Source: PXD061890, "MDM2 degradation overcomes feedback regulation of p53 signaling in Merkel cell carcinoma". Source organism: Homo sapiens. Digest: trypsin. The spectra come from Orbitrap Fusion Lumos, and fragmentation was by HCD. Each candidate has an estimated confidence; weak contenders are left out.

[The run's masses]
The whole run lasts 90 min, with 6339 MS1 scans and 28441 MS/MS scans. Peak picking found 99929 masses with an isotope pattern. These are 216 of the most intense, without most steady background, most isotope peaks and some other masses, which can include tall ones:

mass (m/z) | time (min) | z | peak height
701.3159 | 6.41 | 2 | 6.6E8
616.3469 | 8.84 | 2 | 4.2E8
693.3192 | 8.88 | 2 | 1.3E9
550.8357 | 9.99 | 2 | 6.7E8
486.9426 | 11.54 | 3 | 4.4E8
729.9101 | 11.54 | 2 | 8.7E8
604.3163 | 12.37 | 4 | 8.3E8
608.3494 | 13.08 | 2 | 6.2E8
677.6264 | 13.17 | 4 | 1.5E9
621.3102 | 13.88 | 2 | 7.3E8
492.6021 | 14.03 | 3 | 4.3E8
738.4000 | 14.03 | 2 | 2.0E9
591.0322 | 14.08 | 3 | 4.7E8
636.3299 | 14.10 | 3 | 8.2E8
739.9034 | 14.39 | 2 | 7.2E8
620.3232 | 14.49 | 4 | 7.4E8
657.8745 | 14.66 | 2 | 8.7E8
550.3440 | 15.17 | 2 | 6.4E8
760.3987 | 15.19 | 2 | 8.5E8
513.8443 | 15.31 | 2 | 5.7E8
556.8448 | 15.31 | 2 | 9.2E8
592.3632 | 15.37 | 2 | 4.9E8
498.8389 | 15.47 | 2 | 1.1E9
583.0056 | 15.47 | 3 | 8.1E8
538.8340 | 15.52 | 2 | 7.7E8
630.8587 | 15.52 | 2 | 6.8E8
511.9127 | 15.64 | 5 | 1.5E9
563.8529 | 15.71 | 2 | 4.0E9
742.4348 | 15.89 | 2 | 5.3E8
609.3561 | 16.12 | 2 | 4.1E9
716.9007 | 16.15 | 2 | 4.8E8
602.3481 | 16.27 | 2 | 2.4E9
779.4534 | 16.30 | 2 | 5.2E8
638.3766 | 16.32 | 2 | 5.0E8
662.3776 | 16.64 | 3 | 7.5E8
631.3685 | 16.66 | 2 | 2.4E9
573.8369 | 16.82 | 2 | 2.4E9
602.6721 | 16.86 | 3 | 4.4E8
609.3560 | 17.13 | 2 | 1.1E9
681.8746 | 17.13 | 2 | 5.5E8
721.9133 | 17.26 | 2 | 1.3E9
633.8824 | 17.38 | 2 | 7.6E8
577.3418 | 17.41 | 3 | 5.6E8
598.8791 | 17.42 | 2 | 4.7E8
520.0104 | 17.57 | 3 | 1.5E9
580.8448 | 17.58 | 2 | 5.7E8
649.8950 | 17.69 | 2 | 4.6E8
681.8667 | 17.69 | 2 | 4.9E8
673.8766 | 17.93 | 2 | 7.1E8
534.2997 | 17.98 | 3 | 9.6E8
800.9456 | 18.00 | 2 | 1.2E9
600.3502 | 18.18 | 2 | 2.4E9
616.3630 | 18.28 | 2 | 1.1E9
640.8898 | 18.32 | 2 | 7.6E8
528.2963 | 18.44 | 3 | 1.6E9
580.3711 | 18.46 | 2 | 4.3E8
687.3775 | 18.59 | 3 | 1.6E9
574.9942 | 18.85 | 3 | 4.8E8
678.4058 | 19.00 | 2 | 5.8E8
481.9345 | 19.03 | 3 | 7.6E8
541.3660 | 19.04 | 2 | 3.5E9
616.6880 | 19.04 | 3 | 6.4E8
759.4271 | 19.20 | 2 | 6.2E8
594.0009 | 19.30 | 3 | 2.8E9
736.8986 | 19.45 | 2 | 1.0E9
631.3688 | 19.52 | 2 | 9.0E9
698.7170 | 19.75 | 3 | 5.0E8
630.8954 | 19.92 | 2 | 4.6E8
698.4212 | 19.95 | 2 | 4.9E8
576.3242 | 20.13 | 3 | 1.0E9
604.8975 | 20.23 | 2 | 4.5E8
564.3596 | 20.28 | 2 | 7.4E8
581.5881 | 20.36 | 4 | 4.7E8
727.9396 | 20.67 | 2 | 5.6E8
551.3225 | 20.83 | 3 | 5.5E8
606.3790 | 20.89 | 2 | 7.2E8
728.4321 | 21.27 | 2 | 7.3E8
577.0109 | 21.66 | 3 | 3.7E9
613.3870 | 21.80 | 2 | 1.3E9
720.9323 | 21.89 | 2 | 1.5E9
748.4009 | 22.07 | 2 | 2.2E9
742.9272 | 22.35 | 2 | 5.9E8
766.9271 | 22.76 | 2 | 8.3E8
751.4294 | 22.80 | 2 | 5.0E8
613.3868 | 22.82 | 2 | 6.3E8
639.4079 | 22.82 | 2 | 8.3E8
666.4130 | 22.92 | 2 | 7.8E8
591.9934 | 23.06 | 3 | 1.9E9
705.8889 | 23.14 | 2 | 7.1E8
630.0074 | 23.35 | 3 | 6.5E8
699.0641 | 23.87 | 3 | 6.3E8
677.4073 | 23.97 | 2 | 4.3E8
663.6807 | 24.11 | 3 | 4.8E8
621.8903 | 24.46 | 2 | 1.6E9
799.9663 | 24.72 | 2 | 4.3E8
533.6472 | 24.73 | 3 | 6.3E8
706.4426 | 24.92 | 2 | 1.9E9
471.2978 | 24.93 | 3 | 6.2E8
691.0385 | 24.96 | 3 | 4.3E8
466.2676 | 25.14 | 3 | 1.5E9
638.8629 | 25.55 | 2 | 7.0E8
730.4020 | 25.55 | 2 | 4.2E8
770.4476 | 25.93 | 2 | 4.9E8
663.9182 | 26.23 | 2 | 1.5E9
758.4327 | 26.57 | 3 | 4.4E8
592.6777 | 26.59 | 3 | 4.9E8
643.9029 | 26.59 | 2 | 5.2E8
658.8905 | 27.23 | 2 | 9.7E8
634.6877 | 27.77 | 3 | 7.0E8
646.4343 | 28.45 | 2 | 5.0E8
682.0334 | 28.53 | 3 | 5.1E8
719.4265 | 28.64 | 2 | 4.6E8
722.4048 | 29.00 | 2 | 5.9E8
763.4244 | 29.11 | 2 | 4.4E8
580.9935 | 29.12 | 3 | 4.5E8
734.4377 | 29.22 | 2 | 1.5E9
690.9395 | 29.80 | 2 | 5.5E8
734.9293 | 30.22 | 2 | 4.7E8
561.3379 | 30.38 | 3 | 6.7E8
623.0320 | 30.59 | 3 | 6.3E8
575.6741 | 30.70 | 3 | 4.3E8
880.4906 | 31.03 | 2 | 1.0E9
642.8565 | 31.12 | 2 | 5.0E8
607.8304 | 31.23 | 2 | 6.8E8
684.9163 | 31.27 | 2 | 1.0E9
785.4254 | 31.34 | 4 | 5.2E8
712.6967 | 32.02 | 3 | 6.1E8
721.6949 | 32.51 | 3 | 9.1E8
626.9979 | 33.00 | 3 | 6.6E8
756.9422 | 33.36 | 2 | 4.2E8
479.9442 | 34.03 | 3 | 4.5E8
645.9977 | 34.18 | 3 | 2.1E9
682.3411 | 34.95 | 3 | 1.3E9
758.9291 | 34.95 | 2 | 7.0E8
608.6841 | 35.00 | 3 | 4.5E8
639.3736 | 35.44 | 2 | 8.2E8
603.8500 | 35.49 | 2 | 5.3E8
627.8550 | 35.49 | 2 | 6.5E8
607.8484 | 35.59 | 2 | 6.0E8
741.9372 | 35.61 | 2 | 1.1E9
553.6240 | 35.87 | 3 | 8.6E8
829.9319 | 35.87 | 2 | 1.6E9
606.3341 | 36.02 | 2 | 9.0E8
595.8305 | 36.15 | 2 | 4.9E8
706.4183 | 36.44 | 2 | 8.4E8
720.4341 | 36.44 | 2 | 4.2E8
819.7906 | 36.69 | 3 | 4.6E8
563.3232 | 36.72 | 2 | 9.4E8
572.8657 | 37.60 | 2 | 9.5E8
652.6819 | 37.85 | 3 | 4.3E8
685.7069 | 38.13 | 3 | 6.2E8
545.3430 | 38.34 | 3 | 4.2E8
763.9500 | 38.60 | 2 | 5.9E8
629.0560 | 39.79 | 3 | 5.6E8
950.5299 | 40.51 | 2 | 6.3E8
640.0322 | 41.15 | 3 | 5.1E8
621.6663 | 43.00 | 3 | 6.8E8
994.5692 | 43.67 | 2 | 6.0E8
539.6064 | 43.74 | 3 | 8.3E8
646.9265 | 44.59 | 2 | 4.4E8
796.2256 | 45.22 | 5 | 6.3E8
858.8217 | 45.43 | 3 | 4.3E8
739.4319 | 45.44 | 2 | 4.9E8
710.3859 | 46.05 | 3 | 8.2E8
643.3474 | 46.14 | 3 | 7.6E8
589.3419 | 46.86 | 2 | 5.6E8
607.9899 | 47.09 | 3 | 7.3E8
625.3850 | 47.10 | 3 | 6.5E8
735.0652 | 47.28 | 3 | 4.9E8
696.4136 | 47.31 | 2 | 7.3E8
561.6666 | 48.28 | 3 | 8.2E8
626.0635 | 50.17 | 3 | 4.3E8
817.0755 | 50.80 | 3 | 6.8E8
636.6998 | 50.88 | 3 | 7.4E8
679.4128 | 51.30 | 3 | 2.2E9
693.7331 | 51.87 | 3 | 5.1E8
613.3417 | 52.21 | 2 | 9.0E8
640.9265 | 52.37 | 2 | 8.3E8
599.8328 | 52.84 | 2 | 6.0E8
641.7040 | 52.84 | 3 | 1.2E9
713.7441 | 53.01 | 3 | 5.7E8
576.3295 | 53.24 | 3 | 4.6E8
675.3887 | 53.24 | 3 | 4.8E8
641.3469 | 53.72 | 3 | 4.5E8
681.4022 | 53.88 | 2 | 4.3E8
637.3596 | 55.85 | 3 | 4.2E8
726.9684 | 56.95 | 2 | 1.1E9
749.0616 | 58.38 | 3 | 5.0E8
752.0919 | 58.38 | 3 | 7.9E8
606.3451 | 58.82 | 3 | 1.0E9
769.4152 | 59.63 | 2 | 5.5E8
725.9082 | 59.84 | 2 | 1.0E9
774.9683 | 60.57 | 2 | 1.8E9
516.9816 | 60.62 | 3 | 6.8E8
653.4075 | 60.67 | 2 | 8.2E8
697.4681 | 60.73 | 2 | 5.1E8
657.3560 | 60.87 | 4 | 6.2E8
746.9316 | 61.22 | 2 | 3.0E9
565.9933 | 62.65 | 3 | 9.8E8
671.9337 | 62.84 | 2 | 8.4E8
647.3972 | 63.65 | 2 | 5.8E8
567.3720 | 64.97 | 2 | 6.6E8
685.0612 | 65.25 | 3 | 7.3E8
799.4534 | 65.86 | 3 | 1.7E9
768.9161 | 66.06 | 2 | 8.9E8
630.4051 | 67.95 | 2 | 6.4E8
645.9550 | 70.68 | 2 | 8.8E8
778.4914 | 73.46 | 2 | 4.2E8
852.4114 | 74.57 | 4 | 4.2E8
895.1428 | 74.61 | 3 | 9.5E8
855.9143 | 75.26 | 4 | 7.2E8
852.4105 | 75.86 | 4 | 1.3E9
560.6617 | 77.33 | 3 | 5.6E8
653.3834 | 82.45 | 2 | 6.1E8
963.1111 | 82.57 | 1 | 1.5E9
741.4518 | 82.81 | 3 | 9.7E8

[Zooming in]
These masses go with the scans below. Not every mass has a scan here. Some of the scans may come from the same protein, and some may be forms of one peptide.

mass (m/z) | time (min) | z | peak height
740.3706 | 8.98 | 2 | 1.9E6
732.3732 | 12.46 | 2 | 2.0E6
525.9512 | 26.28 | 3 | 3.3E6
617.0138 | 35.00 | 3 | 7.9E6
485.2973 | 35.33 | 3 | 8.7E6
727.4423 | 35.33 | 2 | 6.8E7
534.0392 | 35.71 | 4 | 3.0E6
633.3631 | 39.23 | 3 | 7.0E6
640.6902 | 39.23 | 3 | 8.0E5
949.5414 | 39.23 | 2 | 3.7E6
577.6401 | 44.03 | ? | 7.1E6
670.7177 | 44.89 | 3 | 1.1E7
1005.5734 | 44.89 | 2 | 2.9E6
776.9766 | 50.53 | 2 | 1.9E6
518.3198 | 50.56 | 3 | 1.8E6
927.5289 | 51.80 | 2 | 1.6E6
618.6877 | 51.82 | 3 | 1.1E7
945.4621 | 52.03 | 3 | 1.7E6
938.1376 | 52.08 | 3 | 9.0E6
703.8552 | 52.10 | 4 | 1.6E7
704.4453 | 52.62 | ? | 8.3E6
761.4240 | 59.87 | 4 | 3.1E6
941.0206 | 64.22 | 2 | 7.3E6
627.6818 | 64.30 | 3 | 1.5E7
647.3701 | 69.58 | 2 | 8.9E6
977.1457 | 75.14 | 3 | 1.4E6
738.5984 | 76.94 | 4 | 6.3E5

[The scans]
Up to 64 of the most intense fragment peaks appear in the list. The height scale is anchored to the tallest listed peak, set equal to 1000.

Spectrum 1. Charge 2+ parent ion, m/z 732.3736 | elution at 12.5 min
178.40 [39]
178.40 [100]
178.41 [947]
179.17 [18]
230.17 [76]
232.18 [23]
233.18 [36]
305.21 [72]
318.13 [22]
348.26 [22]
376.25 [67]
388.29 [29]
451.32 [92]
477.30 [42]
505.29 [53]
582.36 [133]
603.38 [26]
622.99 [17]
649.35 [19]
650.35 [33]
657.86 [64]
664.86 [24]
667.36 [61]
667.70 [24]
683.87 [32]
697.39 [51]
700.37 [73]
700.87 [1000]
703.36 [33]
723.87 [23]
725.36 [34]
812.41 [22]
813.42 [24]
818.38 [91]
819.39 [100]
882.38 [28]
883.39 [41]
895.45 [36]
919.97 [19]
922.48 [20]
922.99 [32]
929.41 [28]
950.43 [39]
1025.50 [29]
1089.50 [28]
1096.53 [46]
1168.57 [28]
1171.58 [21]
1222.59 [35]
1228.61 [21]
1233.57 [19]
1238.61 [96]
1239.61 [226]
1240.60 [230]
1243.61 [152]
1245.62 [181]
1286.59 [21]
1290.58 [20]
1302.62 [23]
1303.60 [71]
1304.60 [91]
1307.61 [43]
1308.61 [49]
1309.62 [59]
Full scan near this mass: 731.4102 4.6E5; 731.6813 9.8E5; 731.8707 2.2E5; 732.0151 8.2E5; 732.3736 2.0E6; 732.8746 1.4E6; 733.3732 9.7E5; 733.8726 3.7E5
Peaks accounted for: 451.32 -> y1; 582.36 -> y2; 697.39 -> y3; 812.41 -> y4; 376.25 -> b1; 505.29 -> b2; 882.38 -> b5; 895.45 -> y5-CH4SO; 703.36 -> b4-CH4SO; 818.38 -> b5-CH4SO; 348.26 -> a1; 477.30 -> a2; 700.37 -> p-CH4SO 2+; 723.87 -> p-NH3 2+; 305.21 -> cleaved tag
Ranked matches:
1) [+304.2071]-AEM[+15.9949]DDMK[+304.2071] 90%

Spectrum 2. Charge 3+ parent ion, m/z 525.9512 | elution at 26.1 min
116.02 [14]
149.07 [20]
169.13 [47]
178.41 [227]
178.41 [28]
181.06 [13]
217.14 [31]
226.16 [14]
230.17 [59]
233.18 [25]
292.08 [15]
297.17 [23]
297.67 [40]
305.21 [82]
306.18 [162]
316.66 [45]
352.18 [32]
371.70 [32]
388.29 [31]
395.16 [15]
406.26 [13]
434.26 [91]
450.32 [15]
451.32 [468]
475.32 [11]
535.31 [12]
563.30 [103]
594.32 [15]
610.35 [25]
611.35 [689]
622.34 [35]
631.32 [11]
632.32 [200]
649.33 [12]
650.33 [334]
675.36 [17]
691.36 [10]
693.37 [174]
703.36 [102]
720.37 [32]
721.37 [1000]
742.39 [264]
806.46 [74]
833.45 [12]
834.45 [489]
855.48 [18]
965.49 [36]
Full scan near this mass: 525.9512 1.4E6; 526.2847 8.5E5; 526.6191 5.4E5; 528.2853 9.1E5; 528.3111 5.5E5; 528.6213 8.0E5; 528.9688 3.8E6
Peaks accounted for: 451.32 -> y1; 226.16 -> y1 2+; 611.35 -> y2; 306.18 -> y2 2+; 742.39 -> y3; 371.70 -> y3 2+; 855.48 -> y4; 434.26 -> b1; 563.30 -> b2; 650.33 -> b3; 721.37 -> b4; 834.45 -> b5; 965.49 -> b6; 594.32 -> y2-NH3; 297.67 -> y2-NH3 2+; 632.32 -> b3-H2O; 703.36 -> b4-H2O; 406.26 -> a1; 535.31 -> a2; 622.34 -> a3; 693.37 -> a4; 806.46 -> a5; 292.08 -> MC[+57.0215] internal; 305.21 -> cleaved tag
Ranked matches:
1) [+304.2071]-EESALMC[+57.0215]K[+304.2071] 99%

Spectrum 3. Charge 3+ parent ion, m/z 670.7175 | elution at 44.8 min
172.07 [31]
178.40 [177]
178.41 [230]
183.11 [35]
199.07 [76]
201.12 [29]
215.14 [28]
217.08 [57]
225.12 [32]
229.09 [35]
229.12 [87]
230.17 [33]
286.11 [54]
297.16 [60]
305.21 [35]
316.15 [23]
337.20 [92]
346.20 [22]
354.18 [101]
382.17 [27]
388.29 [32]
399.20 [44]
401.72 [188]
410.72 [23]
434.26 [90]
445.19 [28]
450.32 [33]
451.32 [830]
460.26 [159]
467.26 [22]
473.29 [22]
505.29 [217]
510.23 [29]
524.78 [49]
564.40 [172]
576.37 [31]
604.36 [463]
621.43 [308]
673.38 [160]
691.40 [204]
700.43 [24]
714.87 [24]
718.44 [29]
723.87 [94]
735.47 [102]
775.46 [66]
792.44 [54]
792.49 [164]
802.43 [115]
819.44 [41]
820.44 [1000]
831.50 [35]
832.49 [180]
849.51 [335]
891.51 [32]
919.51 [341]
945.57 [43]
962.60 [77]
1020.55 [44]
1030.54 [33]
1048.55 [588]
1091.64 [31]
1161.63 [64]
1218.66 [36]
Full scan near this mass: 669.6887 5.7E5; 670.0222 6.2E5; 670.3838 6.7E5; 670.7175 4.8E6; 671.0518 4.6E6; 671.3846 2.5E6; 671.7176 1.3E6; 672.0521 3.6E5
Peaks accounted for: 451.32 -> y1; 564.40 -> y2; 621.43 -> y3; 735.47 -> y4; 792.49 -> y5; 849.51 -> y6; 962.60 -> y7; 1091.64 -> y8; 434.26 -> b1; 505.29 -> b2; 604.36 -> b3; 691.40 -> b4; 820.44 -> b5; 919.51 -> b6; 1048.55 -> b7; 1161.63 -> b8; 1218.66 -> b9; 718.44 -> y4-NH3; 775.46 -> y5-NH3; 832.49 -> y6-NH3; 945.57 -> y7-NH3; 473.29 -> y7-NH3 2+; 673.38 -> b4-H2O; 802.43 -> b5-H2O; 1030.54 -> b7-H2O; 576.37 -> a3; 792.44 -> a5; 891.51 -> a6; 1020.55 -> a7; 172.07 -> GN internal; 199.07 -> SE-H2O internal; 201.12 -> EV-CO internal; 217.08 -> SE internal; 229.09 -> GGN internal; 229.12 -> EV internal; 286.11 -> GGNG internal; 316.15 -> VSE internal; 445.19 -> SEVE internal; 305.21 -> cleaved tag
Ranked matches:
1) [+304.2071]-EAVSEVELGGNGLK[+304.2071] 99%

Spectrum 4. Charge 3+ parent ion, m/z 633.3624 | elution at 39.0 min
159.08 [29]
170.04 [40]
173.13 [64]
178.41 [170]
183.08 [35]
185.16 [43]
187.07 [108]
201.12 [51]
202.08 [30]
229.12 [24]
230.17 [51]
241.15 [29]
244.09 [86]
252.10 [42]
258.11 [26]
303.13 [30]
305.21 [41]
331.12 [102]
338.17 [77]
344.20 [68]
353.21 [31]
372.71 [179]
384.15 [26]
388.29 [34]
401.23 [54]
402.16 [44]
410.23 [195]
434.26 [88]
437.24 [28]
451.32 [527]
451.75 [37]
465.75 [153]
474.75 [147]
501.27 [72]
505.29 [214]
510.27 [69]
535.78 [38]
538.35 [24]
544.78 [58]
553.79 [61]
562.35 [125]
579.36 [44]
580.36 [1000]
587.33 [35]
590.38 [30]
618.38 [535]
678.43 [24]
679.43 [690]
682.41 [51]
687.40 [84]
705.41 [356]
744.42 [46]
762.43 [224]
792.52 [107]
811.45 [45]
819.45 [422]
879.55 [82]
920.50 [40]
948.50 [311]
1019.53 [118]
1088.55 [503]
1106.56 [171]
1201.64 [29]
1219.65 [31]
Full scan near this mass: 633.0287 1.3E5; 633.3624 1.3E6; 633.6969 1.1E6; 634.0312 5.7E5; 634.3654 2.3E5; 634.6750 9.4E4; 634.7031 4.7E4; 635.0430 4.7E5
Peaks accounted for: 451.32 -> y1; 580.36 -> y2; 679.43 -> y3; 792.52 -> y4; 879.55 -> y5; 434.26 -> b1; 505.29 -> b2; 618.38 -> b3; 705.41 -> b4; 762.43 -> b5; 819.45 -> b6; 948.50 -> b7; 1019.53 -> b8; 1106.56 -> b9; 1219.65 -> b10; 562.35 -> y2-H2O; 687.40 -> b4-H2O; 744.42 -> b5-H2O; 1088.55 -> b9-H2O; 1201.64 -> b10-H2O; 590.38 -> a3; 920.50 -> a7; 159.08 -> AS internal; 173.13 -> LS-CO internal; 187.07 -> GE internal; 201.12 -> LS internal; 202.08 -> SGG internal; 229.12 -> VE internal; 244.09 -> GGE internal; 258.11 -> GEA internal; 331.12 -> SGGE internal; 305.21 -> cleaved tag
Ranked matches:
1) [+304.2071]-EALSGGEASLVEK[+304.2071] 99%

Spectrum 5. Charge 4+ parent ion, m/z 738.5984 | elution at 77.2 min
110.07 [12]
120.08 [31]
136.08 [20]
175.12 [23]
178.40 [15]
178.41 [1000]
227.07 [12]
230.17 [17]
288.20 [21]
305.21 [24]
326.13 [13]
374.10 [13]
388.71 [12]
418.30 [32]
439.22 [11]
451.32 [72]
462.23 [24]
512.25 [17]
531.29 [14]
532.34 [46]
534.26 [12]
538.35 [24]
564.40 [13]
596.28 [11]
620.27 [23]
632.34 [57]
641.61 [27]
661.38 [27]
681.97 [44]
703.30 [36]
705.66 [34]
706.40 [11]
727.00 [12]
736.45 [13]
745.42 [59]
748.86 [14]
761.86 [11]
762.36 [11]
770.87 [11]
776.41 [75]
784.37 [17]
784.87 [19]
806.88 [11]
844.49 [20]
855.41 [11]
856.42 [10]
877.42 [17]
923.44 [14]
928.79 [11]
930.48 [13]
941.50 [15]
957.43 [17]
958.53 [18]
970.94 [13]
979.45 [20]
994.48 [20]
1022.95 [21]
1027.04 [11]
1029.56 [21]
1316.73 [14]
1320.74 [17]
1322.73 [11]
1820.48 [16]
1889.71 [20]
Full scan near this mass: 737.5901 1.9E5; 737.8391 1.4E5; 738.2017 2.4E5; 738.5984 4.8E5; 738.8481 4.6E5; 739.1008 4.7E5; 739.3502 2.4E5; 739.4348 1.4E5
Peaks accounted for: 175.12 -> y1; 288.20 -> y2; 531.29 -> y4; 632.34 -> y5; 745.42 -> y6; 844.49 -> y7; 958.53 -> y8; 1029.56 -> y9; 770.87 -> y14 2+; 979.45 -> y18 2+; 418.30 -> b1; 532.34 -> b2; 661.38 -> b3; 776.41 -> b4; 923.44 -> b5; 994.48 -> b6; 941.50 -> y8-NH3; 761.86 -> y14-H2O 2+; 762.36 -> y14-NH3 2+; 970.94 -> y18-NH3 2+; 930.48 -> b6-CH4SO; 305.21 -> cleaved tag
Ranked matches:
1) [+304.2071]-LNEDM[+15.9949]AC[+57.0215]SVAGITSDANVLTNELR + a calcium ion in place of two protons (+37.947 Da) (site open) 90%

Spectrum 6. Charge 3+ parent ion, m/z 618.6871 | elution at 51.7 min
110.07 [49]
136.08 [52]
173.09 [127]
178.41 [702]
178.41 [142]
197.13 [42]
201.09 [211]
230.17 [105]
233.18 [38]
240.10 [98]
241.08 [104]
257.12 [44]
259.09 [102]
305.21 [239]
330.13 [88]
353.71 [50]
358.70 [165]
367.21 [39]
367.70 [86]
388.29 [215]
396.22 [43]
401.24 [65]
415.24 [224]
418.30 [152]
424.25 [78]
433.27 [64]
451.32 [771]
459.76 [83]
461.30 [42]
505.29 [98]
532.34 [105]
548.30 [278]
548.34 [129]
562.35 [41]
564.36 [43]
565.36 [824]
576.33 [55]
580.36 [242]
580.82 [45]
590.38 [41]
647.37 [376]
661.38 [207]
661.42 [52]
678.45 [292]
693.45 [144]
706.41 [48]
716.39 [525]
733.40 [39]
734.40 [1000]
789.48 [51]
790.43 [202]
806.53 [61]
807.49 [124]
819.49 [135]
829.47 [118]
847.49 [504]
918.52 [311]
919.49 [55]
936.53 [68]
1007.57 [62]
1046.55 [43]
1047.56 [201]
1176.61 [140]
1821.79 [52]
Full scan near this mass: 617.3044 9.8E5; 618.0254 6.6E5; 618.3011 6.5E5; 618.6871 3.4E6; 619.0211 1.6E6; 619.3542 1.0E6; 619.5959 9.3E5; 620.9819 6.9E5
Peaks accounted for: 451.32 -> y1; 565.36 -> y2; 678.45 -> y3; 807.49 -> y4; 936.53 -> y5; 1007.57 -> y6; 418.30 -> b1; 532.34 -> b2; 647.37 -> b3; 734.40 -> b4; 847.49 -> b5; 918.52 -> b6; 1047.56 -> b7; 1176.61 -> b8; 548.34 -> y2-NH3; 661.42 -> y3-NH3; 789.48 -> y4-H2O; 459.76 -> y5-H2O 2+; 716.39 -> b4-H2O; 829.47 -> b5-H2O; 706.41 -> a4; 819.49 -> a5; 173.09 -> AE-CO internal; 201.09 -> AE internal; 241.08 -> EE-H2O internal; 259.09 -> EE internal; 330.13 -> AEE internal; 305.21 -> cleaved tag
Ranked matches:
1) [+304.2071]-LNDSIAEELNK[+304.2071] 99%
Likely also present: [+304.2071]-QDLEQQLLEK[+304.2071], charge 3, m/z 618.03; its peaks: 548.30 -> b2; 580.36 -> y2; 661.38 -> b3; 693.45 -> y3; 790.43 -> b4; 806.53 -> y4; 1046.55 -> b6

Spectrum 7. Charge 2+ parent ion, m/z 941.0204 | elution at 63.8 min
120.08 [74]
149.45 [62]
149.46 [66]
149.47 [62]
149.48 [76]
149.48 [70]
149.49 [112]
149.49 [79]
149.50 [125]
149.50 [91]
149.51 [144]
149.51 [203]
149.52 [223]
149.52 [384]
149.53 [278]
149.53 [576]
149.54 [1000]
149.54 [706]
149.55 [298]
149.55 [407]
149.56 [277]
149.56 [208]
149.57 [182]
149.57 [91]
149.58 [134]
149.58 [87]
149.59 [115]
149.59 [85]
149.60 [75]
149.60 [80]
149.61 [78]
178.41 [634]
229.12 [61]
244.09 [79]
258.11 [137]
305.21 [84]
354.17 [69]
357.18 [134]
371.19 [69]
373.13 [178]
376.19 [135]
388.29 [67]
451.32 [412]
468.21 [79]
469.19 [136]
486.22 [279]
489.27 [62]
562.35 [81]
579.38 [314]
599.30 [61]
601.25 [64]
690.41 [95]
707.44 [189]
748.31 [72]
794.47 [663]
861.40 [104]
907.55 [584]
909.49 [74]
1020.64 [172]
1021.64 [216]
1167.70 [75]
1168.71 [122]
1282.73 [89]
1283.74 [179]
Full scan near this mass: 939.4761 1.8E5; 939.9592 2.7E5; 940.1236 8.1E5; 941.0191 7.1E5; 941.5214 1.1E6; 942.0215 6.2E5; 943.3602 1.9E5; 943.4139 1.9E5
Peaks accounted for: 451.32 -> y1; 579.38 -> y2; 707.44 -> y3; 794.47 -> y4; 907.55 -> y5; 1020.64 -> y6; 1167.70 -> y7; 1282.73 -> y8; 229.12 -> b2; 357.18 -> b3; 486.22 -> b4; 599.30 -> b5; 861.40 -> b7; 562.35 -> y2-NH3; 690.41 -> y3-NH3; 468.21 -> b4-H2O; 469.19 -> b4-NH3; 371.19 -> QEL internal; 373.13 -> DQE internal; 376.19 -> LDF internal; 489.27 -> LDFI internal; 120.08 -> imm(F); 305.21 -> cleaved tag; 1021.64 -> y6 13C
Ranked matches:
1) LDQELDFILSQQK[+304.2071] 99%

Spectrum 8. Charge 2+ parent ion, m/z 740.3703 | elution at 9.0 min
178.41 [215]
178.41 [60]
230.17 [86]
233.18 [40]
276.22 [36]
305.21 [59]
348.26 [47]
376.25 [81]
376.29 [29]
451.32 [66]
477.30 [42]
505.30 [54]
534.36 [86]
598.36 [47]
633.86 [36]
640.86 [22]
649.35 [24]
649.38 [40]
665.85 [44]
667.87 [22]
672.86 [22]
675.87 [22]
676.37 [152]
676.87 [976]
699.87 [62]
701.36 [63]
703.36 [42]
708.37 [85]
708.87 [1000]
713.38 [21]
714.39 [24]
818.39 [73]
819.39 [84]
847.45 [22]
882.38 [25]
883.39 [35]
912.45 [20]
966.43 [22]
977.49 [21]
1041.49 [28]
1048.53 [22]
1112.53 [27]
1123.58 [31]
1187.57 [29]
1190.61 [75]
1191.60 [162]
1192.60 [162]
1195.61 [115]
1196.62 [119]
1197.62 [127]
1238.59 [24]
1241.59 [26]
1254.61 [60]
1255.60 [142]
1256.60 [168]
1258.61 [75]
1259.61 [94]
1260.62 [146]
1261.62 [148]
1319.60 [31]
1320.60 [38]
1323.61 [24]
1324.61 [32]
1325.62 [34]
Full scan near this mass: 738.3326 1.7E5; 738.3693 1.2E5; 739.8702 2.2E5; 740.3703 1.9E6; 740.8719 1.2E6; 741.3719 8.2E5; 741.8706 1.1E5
Against scan 1, the neutral mass is about 15.99 Da heavier. Shared peaks include that scan's b1, b2, b5 and y1. Moved by the same mass: scan 1's y2 to 598.36, y3 to 713.38.
Peaks accounted for: 451.32 -> y1; 598.36 -> y2; 713.38 -> y3; 376.25 -> b1; 505.30 -> b2; 882.38 -> b5; 534.36 -> y2-CH4SO; 649.38 -> y3-CH4SO; 703.36 -> b4-CH4SO; 818.39 -> b5-CH4SO; 348.26 -> a1; 477.30 -> a2; 708.37 -> p-CH4SO 2+; 305.21 -> cleaved tag
Ranked matches:
1) [+304.2071]-AEM[+15.9949]DDM[+15.9949]K[+304.2071] 90%

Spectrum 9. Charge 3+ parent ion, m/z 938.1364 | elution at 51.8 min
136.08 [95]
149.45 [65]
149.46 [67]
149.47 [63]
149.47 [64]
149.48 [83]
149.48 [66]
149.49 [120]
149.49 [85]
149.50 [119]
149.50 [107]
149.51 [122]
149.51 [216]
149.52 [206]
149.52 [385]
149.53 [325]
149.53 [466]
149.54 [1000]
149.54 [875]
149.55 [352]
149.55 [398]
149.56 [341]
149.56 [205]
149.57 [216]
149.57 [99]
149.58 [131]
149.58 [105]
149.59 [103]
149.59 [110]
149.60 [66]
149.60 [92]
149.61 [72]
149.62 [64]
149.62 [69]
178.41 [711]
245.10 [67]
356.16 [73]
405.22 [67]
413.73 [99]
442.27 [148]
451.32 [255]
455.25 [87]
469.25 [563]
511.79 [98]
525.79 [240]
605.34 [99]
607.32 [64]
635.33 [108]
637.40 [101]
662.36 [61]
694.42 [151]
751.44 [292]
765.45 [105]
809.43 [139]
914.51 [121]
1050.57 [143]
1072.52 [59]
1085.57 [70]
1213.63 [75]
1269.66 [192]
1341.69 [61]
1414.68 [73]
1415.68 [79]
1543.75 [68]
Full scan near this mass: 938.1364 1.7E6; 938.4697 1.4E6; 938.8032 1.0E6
Peaks accounted for: 451.32 -> y1; 637.40 -> y2; 694.42 -> y3; 751.44 -> y4; 914.51 -> y5; 1085.57 -> y7; 1269.66 -> y9; 635.33 -> y9 2+; 442.27 -> b1; 605.34 -> b2; 662.36 -> b3; 809.43 -> b4; 405.22 -> b4 2+; 469.25 -> b5 2+; 1050.57 -> b6; 525.79 -> b6 2+; 1213.63 -> b7; 607.32 -> b7 2+; 1341.69 -> b8; 1543.75 -> b10; 356.16 -> PSGN internal; 136.08 -> imm(Y)
Ranked matches:
1) [+304.2071]-HYGFQLYQSDPSGNYGGWK[+304.2071] 99%

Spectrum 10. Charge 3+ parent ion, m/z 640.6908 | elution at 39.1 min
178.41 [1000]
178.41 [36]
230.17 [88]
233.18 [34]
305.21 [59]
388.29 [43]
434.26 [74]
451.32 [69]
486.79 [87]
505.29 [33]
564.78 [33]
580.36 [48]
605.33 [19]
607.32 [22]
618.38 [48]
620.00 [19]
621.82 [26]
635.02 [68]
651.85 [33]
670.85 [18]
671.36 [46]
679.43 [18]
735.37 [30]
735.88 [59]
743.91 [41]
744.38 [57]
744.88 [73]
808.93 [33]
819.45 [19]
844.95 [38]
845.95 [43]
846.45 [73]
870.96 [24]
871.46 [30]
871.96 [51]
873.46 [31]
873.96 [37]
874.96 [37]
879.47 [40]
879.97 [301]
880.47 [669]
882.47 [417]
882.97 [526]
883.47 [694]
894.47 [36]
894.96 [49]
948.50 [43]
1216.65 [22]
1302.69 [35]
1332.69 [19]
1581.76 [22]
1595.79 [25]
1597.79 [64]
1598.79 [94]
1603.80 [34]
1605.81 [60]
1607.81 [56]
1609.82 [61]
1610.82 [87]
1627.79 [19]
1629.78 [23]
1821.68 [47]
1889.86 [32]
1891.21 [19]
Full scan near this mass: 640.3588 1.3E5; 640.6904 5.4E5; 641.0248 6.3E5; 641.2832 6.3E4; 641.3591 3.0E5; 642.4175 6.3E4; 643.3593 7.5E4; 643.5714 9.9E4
Peaks accounted for: -
Ranked matches: unknown

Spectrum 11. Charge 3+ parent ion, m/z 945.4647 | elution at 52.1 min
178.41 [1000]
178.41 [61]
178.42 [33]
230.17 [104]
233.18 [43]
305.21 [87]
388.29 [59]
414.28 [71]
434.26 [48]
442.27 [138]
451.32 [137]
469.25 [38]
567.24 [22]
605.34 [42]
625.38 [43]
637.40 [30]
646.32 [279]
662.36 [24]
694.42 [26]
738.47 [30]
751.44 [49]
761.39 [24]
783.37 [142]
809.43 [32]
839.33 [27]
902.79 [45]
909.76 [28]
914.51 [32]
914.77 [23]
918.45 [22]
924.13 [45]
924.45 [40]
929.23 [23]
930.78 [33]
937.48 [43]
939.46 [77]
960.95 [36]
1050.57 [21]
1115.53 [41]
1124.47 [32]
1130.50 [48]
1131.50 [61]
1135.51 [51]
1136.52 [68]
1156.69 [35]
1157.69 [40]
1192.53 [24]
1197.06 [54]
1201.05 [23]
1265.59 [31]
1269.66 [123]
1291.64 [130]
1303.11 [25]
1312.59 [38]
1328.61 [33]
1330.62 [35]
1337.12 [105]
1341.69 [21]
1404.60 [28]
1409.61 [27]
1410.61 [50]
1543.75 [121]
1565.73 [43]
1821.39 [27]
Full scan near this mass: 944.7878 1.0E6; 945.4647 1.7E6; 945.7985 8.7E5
Compared with scan 9, the neutral mass is about 21.98 Da heavier. Recurring here: scan 9's b6, b8, y1, y2, y3, y4, y5 and y9. Shifted by that mass: that scan's b10 to 1565.73.
Peaks accounted for: 451.32 -> y1; 637.40 -> y2; 694.42 -> y3; 751.44 -> y4; 914.51 -> y5; 1269.66 -> y9; 1115.53 -> y17 2+; 1197.06 -> y18 2+; 442.27 -> b1; 605.34 -> b2; 662.36 -> b3; 809.43 -> b4; 937.48 -> b5; 469.25 -> b5 2+; 1050.57 -> b6; 1341.69 -> b8; 1565.73 -> b10; 783.37 -> b10 2+; 960.95 -> b14 2+; 1192.53 -> b18 2+; 414.28 -> a1; 939.46 -> p-H2O 3+; 305.21 -> cleaved tag
Ranked matches:
1) [+304.2071]-HYGFQLYQSDPSGNYGGWK[+304.2071] + a sodium ion in place of a proton (+21.982 Da) (site open) 90%

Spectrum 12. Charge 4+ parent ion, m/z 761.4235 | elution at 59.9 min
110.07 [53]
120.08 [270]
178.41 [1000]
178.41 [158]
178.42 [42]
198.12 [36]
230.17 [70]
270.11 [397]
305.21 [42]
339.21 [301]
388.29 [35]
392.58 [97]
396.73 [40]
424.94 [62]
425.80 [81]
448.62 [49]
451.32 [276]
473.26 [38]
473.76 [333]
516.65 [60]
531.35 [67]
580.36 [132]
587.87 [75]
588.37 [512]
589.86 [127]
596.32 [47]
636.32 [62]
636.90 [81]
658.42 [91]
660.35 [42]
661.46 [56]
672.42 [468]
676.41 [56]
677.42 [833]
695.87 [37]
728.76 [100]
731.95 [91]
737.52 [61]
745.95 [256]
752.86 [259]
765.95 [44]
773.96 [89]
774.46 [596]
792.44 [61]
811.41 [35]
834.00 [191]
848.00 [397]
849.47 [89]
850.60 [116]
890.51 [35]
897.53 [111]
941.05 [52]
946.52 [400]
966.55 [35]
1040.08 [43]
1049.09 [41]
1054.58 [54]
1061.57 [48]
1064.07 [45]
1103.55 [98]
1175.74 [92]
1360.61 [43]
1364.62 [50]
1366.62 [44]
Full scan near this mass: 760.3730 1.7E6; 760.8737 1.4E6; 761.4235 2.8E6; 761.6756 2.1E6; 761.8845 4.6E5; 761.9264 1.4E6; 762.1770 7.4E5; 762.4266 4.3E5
Peaks accounted for: 451.32 -> y1; 580.36 -> y2; 677.42 -> y3; 339.21 -> y3 2+; 792.44 -> y4; 396.73 -> y4 2+; 849.47 -> y5; 946.52 -> y6; 473.76 -> y6 2+; 737.52 -> b1; 850.60 -> b2; 425.80 -> b2 2+; 531.35 -> b4 2+; 1175.74 -> b5; 588.37 -> b5 2+; 636.90 -> b6 2+; 672.42 -> b7 2+; 745.95 -> b8 2+; 774.46 -> b9 2+; 848.00 -> b10 2+; 897.53 -> b11 2+; 941.05 -> b12 2+; 1049.09 -> b14 2+; 765.95 -> b9-NH3 2+; 1040.08 -> b14-H2O 2+; 270.11 -> PGD internal; 120.08 -> imm(F); 305.21 -> cleaved tag
Ranked matches:
1) [+304.2071]-K[+304.2071]LPNNPAFGFVSSEPGDPEK[+304.2071] 99%

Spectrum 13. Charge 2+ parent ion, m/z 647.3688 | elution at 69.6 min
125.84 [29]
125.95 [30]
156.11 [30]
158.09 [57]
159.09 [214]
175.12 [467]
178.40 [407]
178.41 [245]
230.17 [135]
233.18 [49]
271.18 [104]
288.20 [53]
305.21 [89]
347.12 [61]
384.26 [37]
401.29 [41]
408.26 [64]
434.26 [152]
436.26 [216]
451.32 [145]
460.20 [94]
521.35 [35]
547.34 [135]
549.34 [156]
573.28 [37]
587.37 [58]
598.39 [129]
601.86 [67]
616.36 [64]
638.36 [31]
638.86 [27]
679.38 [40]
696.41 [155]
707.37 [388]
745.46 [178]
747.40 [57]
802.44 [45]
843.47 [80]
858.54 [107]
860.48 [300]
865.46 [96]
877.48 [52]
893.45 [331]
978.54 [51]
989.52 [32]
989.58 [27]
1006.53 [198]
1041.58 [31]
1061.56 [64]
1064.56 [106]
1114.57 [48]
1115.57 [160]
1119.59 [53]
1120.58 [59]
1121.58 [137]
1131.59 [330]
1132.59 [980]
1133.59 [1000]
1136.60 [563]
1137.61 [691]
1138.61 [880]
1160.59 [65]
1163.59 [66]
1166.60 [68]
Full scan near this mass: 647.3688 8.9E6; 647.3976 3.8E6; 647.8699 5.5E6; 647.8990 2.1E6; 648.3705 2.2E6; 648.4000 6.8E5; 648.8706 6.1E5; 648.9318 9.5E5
Peaks accounted for: 175.12 -> y1; 288.20 -> y2; 401.29 -> y3; 587.37 -> y4; 747.40 -> y5; 860.48 -> y6; 434.26 -> b1; 547.34 -> b2; 707.37 -> b3; 893.45 -> b4; 1006.53 -> b5; 158.09 -> y1-NH3; 271.18 -> y2-NH3; 384.26 -> y3-NH3; 679.38 -> a3; 865.46 -> a4; 978.54 -> a5; 638.36 -> p-H2O 2+; 638.86 -> p-NH3 2+; 460.20 -> LC[+57.0215]W internal; 573.28 -> LC[+57.0215]WL internal; 159.09 -> imm(W); 305.21 -> cleaved tag
Ranked matches:
1) [+304.2071]-ELC[+57.0215]WLLR 99%

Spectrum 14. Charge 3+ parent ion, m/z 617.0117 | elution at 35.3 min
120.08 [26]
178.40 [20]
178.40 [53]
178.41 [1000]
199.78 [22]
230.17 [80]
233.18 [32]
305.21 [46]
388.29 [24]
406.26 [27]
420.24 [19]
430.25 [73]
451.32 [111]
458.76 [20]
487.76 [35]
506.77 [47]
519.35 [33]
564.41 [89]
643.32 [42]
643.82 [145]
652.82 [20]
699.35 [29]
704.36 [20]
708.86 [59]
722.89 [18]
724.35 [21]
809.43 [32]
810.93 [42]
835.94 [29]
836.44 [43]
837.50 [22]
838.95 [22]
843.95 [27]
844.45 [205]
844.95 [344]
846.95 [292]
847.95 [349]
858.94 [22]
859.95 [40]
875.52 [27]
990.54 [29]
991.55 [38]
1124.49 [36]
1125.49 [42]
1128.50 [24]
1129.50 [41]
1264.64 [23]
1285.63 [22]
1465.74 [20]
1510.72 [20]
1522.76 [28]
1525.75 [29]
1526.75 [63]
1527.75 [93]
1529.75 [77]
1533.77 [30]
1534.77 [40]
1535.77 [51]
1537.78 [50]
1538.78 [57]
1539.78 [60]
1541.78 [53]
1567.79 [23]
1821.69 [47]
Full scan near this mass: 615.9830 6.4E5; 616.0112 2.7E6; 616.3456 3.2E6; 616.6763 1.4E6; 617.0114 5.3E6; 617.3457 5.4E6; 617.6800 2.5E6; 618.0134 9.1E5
Peaks accounted for: 451.32 -> y1; 564.41 -> y2; 837.50 -> y5; 487.76 -> y6 2+; 406.26 -> b1; 519.35 -> b2; 875.52 -> b5; 1285.63 -> b9; 305.21 -> cleaved tag
Ranked matches:
1) [+304.2071]-TLVQEDSADLK[+304.2071] with a sodium ion in place of a proton (+21.982 Da) (unlocalised) 40%

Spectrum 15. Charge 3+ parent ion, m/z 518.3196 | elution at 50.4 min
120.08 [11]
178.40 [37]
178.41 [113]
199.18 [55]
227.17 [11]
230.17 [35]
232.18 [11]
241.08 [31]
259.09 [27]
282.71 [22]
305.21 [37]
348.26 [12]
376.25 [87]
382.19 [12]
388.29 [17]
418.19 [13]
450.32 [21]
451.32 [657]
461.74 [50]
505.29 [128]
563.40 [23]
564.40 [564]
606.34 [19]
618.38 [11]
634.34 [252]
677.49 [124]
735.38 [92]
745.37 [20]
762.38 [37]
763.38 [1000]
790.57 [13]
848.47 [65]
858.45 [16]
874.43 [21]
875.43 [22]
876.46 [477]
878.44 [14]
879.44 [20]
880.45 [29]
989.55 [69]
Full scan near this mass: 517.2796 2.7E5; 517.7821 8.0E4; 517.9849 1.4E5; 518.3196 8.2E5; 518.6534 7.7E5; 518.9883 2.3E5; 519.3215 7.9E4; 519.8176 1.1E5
Peaks accounted for: 451.32 -> y1; 564.40 -> y2; 282.71 -> y2 2+; 677.49 -> y3; 790.57 -> y4; 376.25 -> b1; 505.29 -> b2; 634.34 -> b3; 763.38 -> b4; 876.46 -> b5; 989.55 -> b6; 745.37 -> b4-H2O; 858.45 -> b5-H2O; 348.26 -> a1; 606.34 -> a3; 735.38 -> a4; 848.47 -> a5; 199.18 -> LL-CO internal; 227.17 -> LL internal; 241.08 -> EE-H2O internal; 259.09 -> EE internal; 305.21 -> cleaved tag
Ranked matches:
1) [+304.2071]-AEEELLLK[+304.2071] 99%

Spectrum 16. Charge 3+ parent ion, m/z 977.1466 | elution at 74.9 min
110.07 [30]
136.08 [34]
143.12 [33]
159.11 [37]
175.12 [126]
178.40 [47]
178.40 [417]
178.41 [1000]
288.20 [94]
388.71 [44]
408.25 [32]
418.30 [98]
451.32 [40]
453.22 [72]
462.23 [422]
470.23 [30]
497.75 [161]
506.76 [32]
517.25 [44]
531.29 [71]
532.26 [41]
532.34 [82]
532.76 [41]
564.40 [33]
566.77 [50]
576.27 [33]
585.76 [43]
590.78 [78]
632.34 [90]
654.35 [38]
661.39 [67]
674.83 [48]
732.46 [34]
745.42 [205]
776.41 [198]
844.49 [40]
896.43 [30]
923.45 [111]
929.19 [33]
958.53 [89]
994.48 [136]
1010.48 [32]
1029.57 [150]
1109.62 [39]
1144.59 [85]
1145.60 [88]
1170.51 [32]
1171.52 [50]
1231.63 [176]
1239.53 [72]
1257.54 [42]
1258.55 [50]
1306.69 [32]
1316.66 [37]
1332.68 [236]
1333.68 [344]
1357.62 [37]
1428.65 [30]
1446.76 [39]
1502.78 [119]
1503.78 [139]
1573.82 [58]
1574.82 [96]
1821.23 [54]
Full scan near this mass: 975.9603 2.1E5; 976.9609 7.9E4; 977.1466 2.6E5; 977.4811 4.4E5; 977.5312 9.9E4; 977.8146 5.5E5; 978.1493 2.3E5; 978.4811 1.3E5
Against scan 5, the neutral mass is about 21.95 Da lighter. Recurring here: scan 5's y1, y2, y4, y5, y6, y7, y8 and y9.
Peaks accounted for: 175.12 -> y1; 288.20 -> y2; 531.29 -> y4; 632.34 -> y5; 745.42 -> y6; 844.49 -> y7; 958.53 -> y8; 1029.57 -> y9; 1144.59 -> y10; 1231.63 -> y11; 1332.68 -> y12; 1502.78 -> y14; 1573.82 -> y15; 418.30 -> b1; 532.34 -> b2; 661.39 -> b3; 776.41 -> b4; 1010.48 -> b6; 1170.51 -> b7; 1257.54 -> b8; 1239.53 -> b8-H2O; 1145.60 -> y10 13C; 1258.55 -> b8 13C; 1333.68 -> y12 13C; 1503.78 -> y14 13C; 1574.82 -> y15 13C
Ranked matches:
1) [+304.2071]-LNEDM[+31.9898]AC[+57.0215]SVAGITSDANVLTNELR 90%

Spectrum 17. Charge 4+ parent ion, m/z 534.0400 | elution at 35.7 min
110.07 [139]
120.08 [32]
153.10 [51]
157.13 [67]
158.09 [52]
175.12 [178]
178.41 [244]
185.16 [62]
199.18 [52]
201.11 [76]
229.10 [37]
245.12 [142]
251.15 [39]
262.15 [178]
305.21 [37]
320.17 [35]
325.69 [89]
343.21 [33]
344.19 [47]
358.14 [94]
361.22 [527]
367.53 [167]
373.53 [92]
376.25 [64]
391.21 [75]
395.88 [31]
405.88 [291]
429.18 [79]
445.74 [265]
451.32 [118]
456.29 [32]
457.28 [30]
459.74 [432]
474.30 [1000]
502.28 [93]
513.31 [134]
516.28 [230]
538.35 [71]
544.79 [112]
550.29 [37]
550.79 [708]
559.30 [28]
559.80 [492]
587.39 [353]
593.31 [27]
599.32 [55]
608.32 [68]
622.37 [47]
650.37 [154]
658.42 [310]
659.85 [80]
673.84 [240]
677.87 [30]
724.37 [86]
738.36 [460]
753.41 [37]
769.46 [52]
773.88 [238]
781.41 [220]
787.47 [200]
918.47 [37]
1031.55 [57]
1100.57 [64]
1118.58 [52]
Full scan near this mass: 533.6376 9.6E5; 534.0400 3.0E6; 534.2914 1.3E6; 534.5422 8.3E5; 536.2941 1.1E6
Peaks accounted for: 175.12 -> y1; 262.15 -> y2; 361.22 -> y3; 474.30 -> y4; 587.39 -> y5; 658.42 -> y6; 787.47 -> y7; 376.25 -> b1; 513.31 -> b2; 650.37 -> b3; 325.69 -> b3 2+; 781.41 -> b4; 391.21 -> b4 2+; 918.47 -> b5; 459.74 -> b5 2+; 1031.55 -> b6; 516.28 -> b6 2+; 1118.58 -> b7; 559.80 -> b7 2+; 373.53 -> b7 3+; 608.32 -> b8 2+; 405.88 -> b8 3+; 673.84 -> b9 2+; 738.36 -> b10 2+; 773.88 -> b11 2+; 158.09 -> y1-NH3; 245.12 -> y2-NH3; 343.21 -> y3-H2O; 344.19 -> y3-NH3; 456.29 -> y4-H2O; 457.28 -> y4-NH3; 769.46 -> y7-H2O; 1100.57 -> b7-H2O; 550.79 -> b7-H2O 2+; 599.32 -> b8-H2O 2+; 622.37 -> a3; 753.41 -> a4; 201.11 -> PM-CO internal; 229.10 -> PM internal; 251.15 -> HL internal; 358.14 -> PME internal; 429.18 -> PMEA internal; 110.07 -> imm(H); 305.21 -> cleaved tag
Ranked matches:
1) [+304.2071]-AHHMHLSPMEAILVSR 99%

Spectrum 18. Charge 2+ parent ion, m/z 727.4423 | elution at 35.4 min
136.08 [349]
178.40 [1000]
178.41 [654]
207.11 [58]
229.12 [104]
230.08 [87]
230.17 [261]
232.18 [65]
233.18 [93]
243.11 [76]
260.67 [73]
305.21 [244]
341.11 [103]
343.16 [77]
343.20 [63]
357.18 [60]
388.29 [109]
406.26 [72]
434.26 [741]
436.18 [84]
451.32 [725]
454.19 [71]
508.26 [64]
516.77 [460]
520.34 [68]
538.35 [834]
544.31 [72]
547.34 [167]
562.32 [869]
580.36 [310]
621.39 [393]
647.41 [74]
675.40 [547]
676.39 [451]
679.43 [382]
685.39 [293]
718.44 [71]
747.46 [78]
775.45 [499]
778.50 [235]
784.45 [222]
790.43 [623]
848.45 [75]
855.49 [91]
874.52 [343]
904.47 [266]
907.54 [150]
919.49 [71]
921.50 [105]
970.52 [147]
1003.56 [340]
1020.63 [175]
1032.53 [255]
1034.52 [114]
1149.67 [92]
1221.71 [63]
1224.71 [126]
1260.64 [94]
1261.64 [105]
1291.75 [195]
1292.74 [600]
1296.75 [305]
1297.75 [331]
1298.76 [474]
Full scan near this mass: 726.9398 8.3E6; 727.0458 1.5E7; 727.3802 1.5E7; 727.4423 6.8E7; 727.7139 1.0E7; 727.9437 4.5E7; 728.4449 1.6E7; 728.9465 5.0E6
Peaks accounted for: 451.32 -> y1; 580.36 -> y2; 679.43 -> y3; 778.50 -> y4; 907.54 -> y5; 1020.63 -> y6; 434.26 -> b1; 547.34 -> b2; 676.39 -> b3; 775.45 -> b4; 874.52 -> b5; 1003.56 -> b6; 406.26 -> a1; 747.46 -> a4; 718.44 -> p-H2O 2+; 305.21 -> cleaved tag
Ranked matches:
1) [+304.2071]-ELEVVEK[+304.2071] 99%
Likely also present: [+304.2071]-EQLDNQLDAYM[+15.9949]SK[+304.2071], charge 3, m/z 727.05; its peaks: 538.35 -> y2; 562.32 -> b2; 675.40 -> b3; 685.39 -> y3; 790.43 -> b4; 848.45 -> y4; 904.47 -> b5; 919.49 -> y5; 1032.53 -> b6; 1034.52 -> y6; 1260.64 -> b8

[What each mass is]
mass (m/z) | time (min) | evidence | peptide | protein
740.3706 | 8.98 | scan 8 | [+304.2071]-AEM[+15.9949]DDM[+15.9949]K[+304.2071] | MTCL2
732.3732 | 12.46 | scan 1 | [+304.2071]-AEM[+15.9949]DDMK[+304.2071] | MTCL2
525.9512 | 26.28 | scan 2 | [+304.2071]-EESALMC[+57.0215]K[+304.2071] | MTCL2
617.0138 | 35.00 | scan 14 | [+304.2071]-TLVQEDSADLK[+304.2071] with a sodium ion in place of a proton (+21.982 Da) (unlocalised) (only a guess) | MTCL2, if the peptide is right
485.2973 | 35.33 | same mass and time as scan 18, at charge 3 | [+304.2071]-ELEVVEK[+304.2071] | MTCL2
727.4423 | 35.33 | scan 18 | [+304.2071]-ELEVVEK[+304.2071] | MTCL2
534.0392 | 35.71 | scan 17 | [+304.2071]-AHHMHLSPMEAILVSR | MAP7D2
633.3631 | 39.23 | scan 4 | [+304.2071]-EALSGGEASLVEK[+304.2071] | MAP7D2 (or a close relative)
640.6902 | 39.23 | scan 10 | unlabelled | -
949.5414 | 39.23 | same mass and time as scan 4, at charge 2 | [+304.2071]-EALSGGEASLVEK[+304.2071] | MAP7D2 (or a close relative)
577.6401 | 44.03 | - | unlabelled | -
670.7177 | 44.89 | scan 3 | [+304.2071]-EAVSEVELGGNGLK[+304.2071] | MTCL2
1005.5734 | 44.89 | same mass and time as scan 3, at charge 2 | [+304.2071]-EAVSEVELGGNGLK[+304.2071] | MTCL2
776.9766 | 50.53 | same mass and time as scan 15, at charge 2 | [+304.2071]-AEEELLLK[+304.2071] | MAP7D2 (or a close relative)
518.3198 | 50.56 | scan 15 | [+304.2071]-AEEELLLK[+304.2071] | MAP7D2 (or a close relative)
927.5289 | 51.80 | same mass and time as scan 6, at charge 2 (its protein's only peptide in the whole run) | [+304.2071]-LNDSIAEELNK[+304.2071] | POLR3H (rests on one peptide)
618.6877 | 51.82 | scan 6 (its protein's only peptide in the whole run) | [+304.2071]-LNDSIAEELNK[+304.2071] | POLR3H (rests on one peptide)
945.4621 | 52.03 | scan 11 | [+304.2071]-HYGFQLYQSDPSGNYGGWK[+304.2071] plus a sodium ion in place of a proton (+21.982 Da), site not determined | PSMA4
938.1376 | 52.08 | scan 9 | [+304.2071]-HYGFQLYQSDPSGNYGGWK[+304.2071] | PSMA4
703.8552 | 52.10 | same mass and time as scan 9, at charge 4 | [+304.2071]-HYGFQLYQSDPSGNYGGWK[+304.2071] | PSMA4
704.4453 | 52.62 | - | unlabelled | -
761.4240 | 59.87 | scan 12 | [+304.2071]-K[+304.2071]LPNNPAFGFVSSEPGDPEK[+304.2071] | MTCL2
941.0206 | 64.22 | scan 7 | LDQELDFILSQQK[+304.2071] | NUP62
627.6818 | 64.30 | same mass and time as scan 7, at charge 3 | LDQELDFILSQQK[+304.2071] | NUP62
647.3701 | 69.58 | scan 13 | [+304.2071]-ELC[+57.0215]WLLR | MTCL2
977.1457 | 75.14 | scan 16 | [+304.2071]-LNEDM[+31.9898]AC[+57.0215]SVAGITSDANVLTNELR | PSMA4
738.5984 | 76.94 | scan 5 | [+304.2071]-LNEDM[+15.9949]AC[+57.0215]SVAGITSDANVLTNELR, carrying a calcium ion in place of two protons (+37.947 Da) at an undetermined site | PSMA4

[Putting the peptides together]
- Scans 1, 2, 3, 8, 12, 13 and 18: 6 peptides of Microtubule cross-linking factor 2 (MTCL2, O94964). These scans cover residues 316-322, 393-400, 476-482, 990-996, 1147-1160 and 1190-1209 of its 1661 residues. Scan 14 may belong here too.
- Scans 4, 15 and 17: 3 peptides of Isoform 2 of MAP7 domain-containing protein 2 (MAP7D2, Q96T17-2). These scans cover residues 199-214, 284-296 and 525-532 of its 773 residues. 2 of the peptides could also come from a close relative.
- Scans 5, 9, 11 and 16: 2 peptides of Proteasome subunit alpha type-4 (PSMA4, P25789). These scans cover residues 68-91 and 142-160 of its 261 residues.